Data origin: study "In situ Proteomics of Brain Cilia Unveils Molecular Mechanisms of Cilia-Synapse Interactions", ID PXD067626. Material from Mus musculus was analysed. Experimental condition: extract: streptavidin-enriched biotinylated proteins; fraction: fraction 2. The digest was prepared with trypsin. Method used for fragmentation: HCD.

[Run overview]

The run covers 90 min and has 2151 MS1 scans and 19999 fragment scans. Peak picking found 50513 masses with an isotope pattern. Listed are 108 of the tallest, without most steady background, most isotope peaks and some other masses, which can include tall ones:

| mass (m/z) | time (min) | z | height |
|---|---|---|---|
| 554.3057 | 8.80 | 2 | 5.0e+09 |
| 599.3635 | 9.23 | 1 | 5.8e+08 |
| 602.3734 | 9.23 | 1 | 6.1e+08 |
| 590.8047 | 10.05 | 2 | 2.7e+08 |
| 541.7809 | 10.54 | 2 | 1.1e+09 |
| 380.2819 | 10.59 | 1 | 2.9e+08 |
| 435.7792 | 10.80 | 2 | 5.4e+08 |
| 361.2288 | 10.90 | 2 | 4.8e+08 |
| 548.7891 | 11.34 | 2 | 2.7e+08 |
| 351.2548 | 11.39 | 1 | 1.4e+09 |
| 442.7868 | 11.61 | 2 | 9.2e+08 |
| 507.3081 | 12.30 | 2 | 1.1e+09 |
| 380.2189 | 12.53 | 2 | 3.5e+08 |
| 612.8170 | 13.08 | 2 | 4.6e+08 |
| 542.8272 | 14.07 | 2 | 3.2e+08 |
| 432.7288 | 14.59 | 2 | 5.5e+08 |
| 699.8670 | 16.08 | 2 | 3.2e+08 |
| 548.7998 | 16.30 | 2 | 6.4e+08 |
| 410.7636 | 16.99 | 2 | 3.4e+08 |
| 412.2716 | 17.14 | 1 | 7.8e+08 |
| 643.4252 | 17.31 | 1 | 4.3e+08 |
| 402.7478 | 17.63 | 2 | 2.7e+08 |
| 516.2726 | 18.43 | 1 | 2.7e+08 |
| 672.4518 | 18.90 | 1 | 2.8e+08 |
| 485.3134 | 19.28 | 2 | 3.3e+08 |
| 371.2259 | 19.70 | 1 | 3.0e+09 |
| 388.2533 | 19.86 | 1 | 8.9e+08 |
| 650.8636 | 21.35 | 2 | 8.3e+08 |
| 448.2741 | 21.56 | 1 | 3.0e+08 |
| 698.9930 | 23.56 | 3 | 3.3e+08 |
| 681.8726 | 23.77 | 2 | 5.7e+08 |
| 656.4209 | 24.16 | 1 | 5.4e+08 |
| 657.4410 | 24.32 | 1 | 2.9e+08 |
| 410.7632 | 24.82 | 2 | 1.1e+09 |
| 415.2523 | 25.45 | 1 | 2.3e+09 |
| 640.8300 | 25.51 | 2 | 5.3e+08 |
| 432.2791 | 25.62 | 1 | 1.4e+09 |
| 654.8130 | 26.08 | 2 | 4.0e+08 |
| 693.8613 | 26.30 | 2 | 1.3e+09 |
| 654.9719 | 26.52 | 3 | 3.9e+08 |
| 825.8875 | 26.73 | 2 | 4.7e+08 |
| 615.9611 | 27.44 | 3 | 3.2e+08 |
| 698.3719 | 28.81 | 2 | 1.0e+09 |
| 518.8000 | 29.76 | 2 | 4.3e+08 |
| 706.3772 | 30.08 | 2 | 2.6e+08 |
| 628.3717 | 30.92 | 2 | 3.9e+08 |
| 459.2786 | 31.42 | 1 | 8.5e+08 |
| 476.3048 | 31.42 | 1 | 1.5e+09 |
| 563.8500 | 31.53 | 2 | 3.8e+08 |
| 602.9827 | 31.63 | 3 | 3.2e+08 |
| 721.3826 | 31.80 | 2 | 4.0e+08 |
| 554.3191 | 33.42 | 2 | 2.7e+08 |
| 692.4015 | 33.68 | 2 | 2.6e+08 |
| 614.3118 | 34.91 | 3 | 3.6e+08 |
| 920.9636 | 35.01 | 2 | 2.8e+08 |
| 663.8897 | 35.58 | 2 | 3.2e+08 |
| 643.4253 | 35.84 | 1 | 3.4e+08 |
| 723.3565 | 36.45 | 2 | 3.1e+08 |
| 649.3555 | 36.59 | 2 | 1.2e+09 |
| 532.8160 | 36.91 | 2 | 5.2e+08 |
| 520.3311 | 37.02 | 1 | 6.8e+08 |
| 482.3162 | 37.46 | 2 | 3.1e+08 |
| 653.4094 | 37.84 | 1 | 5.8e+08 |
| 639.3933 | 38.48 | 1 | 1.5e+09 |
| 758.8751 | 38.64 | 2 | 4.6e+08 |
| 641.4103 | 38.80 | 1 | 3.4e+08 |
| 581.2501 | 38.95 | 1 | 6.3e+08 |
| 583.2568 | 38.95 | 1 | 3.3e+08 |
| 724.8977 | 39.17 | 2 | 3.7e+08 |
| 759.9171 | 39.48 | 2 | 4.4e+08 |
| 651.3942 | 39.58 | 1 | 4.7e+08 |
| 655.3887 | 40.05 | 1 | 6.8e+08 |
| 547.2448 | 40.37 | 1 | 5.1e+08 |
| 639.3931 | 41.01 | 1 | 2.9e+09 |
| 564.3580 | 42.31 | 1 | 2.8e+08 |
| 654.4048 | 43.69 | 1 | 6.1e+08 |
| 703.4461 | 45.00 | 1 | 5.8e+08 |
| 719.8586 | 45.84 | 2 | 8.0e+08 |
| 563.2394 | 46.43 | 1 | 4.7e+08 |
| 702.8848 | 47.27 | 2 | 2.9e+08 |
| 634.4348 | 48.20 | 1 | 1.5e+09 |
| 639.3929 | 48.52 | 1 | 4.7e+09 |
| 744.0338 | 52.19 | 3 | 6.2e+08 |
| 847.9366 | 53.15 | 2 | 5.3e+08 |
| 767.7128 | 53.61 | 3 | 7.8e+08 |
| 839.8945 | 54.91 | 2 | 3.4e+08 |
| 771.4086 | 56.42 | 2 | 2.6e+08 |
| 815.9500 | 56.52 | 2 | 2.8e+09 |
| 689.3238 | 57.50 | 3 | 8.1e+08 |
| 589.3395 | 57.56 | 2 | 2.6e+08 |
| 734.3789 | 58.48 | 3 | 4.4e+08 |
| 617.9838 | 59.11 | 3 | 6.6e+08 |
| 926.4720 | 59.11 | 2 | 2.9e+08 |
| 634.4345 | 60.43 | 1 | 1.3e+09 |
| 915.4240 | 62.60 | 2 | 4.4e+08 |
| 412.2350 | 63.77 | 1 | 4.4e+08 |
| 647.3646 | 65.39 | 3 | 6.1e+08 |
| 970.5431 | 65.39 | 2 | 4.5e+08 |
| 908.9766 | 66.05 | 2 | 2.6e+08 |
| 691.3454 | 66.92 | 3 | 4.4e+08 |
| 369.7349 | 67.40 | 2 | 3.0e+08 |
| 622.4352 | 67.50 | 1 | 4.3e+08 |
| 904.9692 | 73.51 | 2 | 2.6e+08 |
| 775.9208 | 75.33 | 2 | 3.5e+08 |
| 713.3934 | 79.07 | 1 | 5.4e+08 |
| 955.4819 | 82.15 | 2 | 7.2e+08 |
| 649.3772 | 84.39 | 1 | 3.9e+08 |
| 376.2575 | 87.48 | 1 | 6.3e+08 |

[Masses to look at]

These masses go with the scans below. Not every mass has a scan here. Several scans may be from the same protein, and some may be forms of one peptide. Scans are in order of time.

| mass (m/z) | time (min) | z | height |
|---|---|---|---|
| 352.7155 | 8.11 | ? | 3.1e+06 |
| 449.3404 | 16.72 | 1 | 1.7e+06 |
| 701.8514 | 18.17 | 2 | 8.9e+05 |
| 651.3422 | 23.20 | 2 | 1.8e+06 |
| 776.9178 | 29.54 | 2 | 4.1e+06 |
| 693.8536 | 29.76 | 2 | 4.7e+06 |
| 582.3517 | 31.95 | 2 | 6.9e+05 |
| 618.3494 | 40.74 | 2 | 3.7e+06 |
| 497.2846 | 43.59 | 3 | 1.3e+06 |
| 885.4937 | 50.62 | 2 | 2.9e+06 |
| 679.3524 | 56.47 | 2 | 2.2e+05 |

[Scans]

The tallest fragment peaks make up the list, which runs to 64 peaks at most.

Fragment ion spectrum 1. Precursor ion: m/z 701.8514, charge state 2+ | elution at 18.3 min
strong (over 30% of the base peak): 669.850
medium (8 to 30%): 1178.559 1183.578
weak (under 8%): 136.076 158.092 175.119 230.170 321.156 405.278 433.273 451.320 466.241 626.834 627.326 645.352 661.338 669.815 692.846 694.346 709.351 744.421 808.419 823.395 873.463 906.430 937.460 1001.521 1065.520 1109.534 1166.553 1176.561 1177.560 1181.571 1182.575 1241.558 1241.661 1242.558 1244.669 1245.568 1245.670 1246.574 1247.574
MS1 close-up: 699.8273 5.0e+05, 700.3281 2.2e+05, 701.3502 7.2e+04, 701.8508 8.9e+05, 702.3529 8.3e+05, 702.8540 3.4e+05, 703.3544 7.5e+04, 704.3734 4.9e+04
Fragment assignments: 669.850: parent-CH4SO^2, 694.346: y_5, 175.119: y_1, 466.241: y_3, 873.463: b_5-CH4SO, 433.273: b_1, 906.430: y_7-CH4SO, 645.352: b_3-CH4SO, 405.278: a_1, 321.156: y_2-NH3, 937.460: b_5, 1065.520: b_6, 1001.521: b_6-CH4SO, 744.421: b_4-CH4SO, 692.846: parent-H2O^2, 709.351: b_3, 158.092: y_1-NH3, 823.395: y_6, 808.419: b_4, 136.076: imm. Y
ID: [TMTpro]-QM[Oxidation]EVEQYR 0.90
Source protein: V-type proton ATPase subunit G 2 (Atp6v1g2, Q9WTT4)

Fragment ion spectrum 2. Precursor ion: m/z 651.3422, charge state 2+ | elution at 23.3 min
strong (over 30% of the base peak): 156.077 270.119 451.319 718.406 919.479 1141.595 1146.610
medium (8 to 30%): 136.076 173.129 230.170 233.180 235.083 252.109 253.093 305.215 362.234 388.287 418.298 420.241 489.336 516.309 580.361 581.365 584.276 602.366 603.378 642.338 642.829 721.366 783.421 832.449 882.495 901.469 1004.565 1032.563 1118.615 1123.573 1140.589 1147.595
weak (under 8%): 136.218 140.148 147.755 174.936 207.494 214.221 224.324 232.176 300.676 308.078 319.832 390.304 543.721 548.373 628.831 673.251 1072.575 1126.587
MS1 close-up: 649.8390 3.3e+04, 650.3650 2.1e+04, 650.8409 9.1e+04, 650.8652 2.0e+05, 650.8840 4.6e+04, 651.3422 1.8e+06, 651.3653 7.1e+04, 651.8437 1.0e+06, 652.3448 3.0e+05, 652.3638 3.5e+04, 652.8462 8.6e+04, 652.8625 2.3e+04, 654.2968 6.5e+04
Fragment assignments: 156.077: y_1, 1146.610: b_8, 270.119: y_2, 718.406: b_4, 919.479: b_6, 1032.563: b_7, 418.298: b_1, 305.215: cleaved tag, 253.093: y_2-NH3, 252.109: y_2-H2O, 642.829: parent-NH3^2, 901.469: b_6-H2O, 642.338: parent-H2O^2, 832.449: b_5, 603.378: b_3, 489.336: b_2, 584.276: y_5, 1118.615: a_8, 1004.565: a_7, 390.304: a_1
ID: [TMTpro]-IANDNSLNH 0.99
Source protein: Aspartate aminotransferase, cytoplasmic (Got1, P05201)

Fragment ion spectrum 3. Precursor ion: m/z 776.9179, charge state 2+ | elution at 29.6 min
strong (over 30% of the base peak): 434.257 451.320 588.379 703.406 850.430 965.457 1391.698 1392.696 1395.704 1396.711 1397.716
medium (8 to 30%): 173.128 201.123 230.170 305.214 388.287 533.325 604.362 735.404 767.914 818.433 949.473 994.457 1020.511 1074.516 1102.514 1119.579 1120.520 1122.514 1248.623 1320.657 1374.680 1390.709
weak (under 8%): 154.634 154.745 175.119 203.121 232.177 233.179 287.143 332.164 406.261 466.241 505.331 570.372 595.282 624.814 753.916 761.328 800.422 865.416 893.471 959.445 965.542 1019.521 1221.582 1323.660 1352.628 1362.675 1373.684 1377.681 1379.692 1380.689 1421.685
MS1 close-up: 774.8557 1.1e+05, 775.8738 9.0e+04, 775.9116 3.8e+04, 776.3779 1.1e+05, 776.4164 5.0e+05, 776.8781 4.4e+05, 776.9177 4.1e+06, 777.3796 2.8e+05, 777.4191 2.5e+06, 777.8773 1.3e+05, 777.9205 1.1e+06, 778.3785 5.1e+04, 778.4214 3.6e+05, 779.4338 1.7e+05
Fragment assignments: 588.379: y_2, 965.457: b_6, 850.430: b_5, 434.257: b_1, 703.406: y_3, 451.320: y_1, 1020.511: y_6, 604.362: b_3, 1102.514: b_7, 1119.579: y_7, 533.325: b_2, 767.914: parent-H2O^2, 949.473: y_5, 818.433: y_4, 305.214: cleaved tag, 735.404: b_4, 1074.516: a_7, 406.261: a_1, 505.331: a_2, 570.372: y_2-H2O, 800.422: y_4-H2O
ID: [TMTpro]-EVAMDDHK[TMTpro] 0.99
Source protein: Sodium/potassium-transporting ATPase subunit alpha-2 (Atp1a2, Q6PIE5)

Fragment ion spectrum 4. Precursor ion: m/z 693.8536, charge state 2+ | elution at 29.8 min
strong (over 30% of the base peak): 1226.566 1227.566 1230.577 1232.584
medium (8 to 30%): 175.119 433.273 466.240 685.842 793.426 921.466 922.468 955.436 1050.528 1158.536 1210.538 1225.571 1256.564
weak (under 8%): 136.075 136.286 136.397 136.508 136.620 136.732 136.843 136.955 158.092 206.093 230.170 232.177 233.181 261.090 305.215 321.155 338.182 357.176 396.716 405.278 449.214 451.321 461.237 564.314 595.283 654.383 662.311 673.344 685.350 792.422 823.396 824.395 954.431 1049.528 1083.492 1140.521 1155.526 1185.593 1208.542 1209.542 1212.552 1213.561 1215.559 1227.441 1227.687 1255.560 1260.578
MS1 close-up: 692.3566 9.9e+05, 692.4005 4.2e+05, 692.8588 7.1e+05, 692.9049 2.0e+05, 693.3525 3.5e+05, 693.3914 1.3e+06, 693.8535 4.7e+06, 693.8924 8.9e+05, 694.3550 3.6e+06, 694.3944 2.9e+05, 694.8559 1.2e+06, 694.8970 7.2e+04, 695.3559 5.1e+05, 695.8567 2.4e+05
Against scan 1, the neutral mass is about 16.00 Da lighter. Recurring here: scan 1's b_1, y_1, y_3 and y_6. Shifted by that mass: that scan's b_4 to 792.422, b_5 to 921.466, b_6 to 1049.528.
Fragment assignments: 175.119: y_1, 433.273: b_1, 466.240: y_3, 921.466: b_5, 158.092: y_1-NH3, 321.155: y_2-NH3, 136.075: imm. Y, 792.422: b_4, 954.431: y_7, 564.314: b_2, 1049.528: b_6, 338.182: y_2, 305.215: cleaved tag, 405.278: a_1, 823.396: y_6, 595.283: y_4, 449.214: y_3-NH3
ID: [TMTpro]-QMEVEQYR 0.99
Source protein: V-type proton ATPase subunit G 2 (Atp6v1g2, Q9WTT4)

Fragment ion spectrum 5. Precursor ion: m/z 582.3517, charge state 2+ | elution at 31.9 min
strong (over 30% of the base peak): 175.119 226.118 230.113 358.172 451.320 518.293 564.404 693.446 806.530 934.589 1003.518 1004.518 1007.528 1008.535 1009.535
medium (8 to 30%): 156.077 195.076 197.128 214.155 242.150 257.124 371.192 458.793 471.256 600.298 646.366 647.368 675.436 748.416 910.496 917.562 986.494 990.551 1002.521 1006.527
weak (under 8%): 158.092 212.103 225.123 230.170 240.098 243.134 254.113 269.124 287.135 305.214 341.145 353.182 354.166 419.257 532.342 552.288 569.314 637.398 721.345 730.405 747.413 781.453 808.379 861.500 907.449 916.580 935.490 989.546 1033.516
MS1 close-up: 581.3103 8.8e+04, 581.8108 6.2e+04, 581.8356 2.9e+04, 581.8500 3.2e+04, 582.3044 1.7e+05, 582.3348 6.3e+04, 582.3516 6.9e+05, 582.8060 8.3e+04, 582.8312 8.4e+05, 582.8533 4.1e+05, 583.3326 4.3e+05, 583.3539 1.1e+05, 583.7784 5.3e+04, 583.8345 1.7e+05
Fragment assignments: 451.320: y_1, 693.446: y_3, 564.404: y_2, 806.530: y_4, 230.113: b_2, 358.172: b_3, 934.589: y_5, 458.793: y_5-H2O^2, 917.562: y_5-NH3, 675.436: y_3-H2O, 257.124: internal-QQ, 471.256: b_4, 242.150: internal-QL, 214.155: internal-QL-CO, 600.298: b_5, 371.192: internal-QLE, 341.145: b_3-NH3, 353.182: internal-QLE-H2O, 916.580: y_5-H2O, 212.103: b_2-H2O, 225.123: internal-LE-H2O, 243.134: internal-LE, 305.214: cleaved tag
ID: TQQLEIK[TMTpro] 0.95
Source protein: Growth arrest-specific protein 7 (Gas7, Q60780) (or a close relative)

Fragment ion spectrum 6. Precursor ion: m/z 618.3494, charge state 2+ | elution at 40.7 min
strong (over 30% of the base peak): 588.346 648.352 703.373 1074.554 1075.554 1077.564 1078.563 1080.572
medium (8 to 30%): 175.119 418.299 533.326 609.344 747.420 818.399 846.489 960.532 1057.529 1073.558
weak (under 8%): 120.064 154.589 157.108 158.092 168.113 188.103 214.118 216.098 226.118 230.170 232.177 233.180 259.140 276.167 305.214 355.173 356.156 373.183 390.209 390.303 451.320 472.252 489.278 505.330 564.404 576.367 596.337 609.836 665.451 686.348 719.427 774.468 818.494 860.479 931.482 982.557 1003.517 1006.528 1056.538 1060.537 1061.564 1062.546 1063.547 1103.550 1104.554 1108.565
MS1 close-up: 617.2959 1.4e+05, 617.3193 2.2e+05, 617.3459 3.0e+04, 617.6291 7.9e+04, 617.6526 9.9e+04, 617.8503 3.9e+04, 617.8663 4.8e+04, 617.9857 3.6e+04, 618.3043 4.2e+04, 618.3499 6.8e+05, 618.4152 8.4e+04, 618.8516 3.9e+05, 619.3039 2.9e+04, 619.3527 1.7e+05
Fragment assignments: 588.346: y_5, 648.352: b_3, 703.373: y_6, 747.420: b_4, 846.489: b_5, 175.119: y_1, 533.326: b_2, 818.399: y_7, 960.532: b_6, 418.299: b_1, 609.344: parent-H2O^2, 373.183: y_3-NH3, 259.140: y_2-NH3, 276.167: y_2, 305.214: cleaved tag, 489.278: y_4, 158.092: y_1-NH3, 609.836: parent-NH3^2, 390.209: y_3, 505.330: a_2, 390.303: a_1, 216.098: internal-NT, 472.252: y_4-NH3, 719.427: a_4, 188.103: internal-NT-CO, 818.494: a_5, 686.348: y_6-NH3, 214.118: internal-VN, 157.108: y_1-H2O
ID: [TMTpro]-IDDVVNTR 0.99
Source protein: T-complex protein 1 subunit delta (Cct4, P80315)

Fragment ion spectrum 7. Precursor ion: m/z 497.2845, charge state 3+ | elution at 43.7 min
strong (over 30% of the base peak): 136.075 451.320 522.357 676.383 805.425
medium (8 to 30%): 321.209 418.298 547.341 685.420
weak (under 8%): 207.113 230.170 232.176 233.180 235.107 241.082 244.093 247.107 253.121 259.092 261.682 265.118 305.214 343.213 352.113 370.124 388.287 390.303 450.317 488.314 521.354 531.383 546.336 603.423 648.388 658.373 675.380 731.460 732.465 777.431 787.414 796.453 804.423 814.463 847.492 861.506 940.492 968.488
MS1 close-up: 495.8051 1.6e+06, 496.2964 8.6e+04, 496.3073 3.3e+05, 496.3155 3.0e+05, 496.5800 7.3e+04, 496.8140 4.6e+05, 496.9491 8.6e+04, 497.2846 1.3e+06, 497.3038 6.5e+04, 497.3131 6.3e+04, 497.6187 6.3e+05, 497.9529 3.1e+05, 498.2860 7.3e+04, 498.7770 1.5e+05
Fragment assignments: 136.075: imm. Y, 805.425: b_4, 522.357: y_2, 451.320: y_1, 676.383: b_3, 547.341: b_2, 418.298: b_1, 685.420: y_3, 777.431: a_4, 968.488: b_5, 207.113: internal-YA-CO, 241.082: internal-EE-H2O, 259.092: internal-EE, 305.214: cleaved tag, 787.414: b_4-H2O, 648.388: a_3, 261.682: y_2^2, 235.107: internal-YA, 390.303: a_1, 940.492: a_5, 658.373: b_3-H2O, 814.463: y_4, 343.213: y_3^2, 796.453: y_4-H2O
ID: [TMTpro]-IEEEYAK[TMTpro] 0.99
Source protein: Growth arrest-specific protein 7 (Gas7, Q60780)

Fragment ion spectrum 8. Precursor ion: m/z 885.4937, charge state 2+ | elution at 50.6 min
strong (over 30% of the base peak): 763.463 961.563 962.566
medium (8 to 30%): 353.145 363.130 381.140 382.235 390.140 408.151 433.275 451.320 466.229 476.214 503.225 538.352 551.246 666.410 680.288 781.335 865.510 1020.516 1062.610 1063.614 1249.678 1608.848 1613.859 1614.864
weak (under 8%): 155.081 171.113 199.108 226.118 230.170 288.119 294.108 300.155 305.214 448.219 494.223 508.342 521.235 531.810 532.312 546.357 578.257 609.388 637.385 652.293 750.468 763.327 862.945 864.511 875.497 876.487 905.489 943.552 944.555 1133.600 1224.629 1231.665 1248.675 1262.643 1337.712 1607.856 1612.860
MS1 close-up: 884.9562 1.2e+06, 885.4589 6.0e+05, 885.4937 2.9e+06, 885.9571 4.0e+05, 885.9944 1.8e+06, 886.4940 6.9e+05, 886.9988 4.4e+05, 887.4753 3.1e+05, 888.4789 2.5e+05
Fragment assignments: 451.320: y_1, 1020.516: b_6, 433.275: b_1, 1262.643: b_8, 1224.629: y_8, 508.342: y_2, 750.468: y_4, 546.357: b_2, 1337.712: y_9, 305.214: cleaved tag, 876.487: parent-H2O^2, 1133.600: b_7, 905.489: b_5, 637.385: y_3
ID: [TMTpro]-QITEEDLEGK[TMTpro] 0.90
Source protein: U4/U6.U5 small nuclear ribonucleoprotein 27 kDa protein (Snrnp27, Q8K194)

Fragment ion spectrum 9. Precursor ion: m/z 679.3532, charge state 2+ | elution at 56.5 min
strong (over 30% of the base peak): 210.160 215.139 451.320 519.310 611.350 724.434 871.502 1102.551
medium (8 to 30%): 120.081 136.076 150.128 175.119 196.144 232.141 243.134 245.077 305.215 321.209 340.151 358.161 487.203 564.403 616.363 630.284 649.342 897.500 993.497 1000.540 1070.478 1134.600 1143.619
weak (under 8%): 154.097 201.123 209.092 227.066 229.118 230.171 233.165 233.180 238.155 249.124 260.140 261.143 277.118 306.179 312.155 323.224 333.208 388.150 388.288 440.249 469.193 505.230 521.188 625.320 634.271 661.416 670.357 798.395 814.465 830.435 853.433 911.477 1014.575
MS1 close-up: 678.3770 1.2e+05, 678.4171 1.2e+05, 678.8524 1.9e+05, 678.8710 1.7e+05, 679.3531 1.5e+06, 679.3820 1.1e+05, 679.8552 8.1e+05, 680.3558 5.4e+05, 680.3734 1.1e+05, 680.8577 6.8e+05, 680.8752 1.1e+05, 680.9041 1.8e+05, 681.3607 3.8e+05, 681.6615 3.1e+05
Fragment assignments: 611.350: y_2, 451.320: y_1, 724.434: y_3, 871.502: y_4, 245.077: b_2, 358.161: b_3, 120.081: imm. F, 340.151: b_3-H2O, 487.203: b_4, 305.215: cleaved tag, 1000.540: y_5, 227.066: b_2-H2O, 634.271: b_5, 505.230: internal-DIEF, 469.193: b_4-H2O
ID: EDIEFIC[Carbamidomethyl]K[TMTpro] 0.99
Source protein: T-complex protein 1 subunit delta (Cct4, P80315)

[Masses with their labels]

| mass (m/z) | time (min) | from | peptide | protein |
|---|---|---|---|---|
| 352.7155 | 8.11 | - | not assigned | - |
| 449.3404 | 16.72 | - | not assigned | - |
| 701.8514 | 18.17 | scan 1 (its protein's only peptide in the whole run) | [TMTpro]-QM[Oxidation]EVEQYR | Atp6v1g2 (rests on one peptide) |
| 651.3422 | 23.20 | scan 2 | [TMTpro]-IANDNSLNH | Got1 |
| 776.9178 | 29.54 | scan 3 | [TMTpro]-EVAMDDHK[TMTpro] | Atp1a2 |
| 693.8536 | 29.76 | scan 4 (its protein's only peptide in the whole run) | [TMTpro]-QMEVEQYR | Atp6v1g2 (rests on one peptide) |
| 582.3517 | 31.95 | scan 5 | TQQLEIK[TMTpro] | Gas7 (or a close relative) |
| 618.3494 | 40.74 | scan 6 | [TMTpro]-IDDVVNTR | Cct4 |
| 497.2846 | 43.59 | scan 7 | [TMTpro]-IEEEYAK[TMTpro] | Gas7 |
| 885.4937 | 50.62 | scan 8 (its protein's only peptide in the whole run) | [TMTpro]-QITEEDLEGK[TMTpro] | Snrnp27 (rests on one peptide) |
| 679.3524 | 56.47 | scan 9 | EDIEFIC[Carbamidomethyl]K[TMTpro] | Cct4 |

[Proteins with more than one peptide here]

- Scans 5 and 7: 2 peptides of Growth arrest-specific protein 7 (Gas7, Q60780). These scans cover residues 192-198 and 299-305 of its 421 residues. 1 of the peptides could also come from a close relative.
- Scans 6 and 9: 2 peptides of T-complex protein 1 subunit delta (Cct4, P80315). These scans cover residues 331-338 and 532-539 of its 539 residues.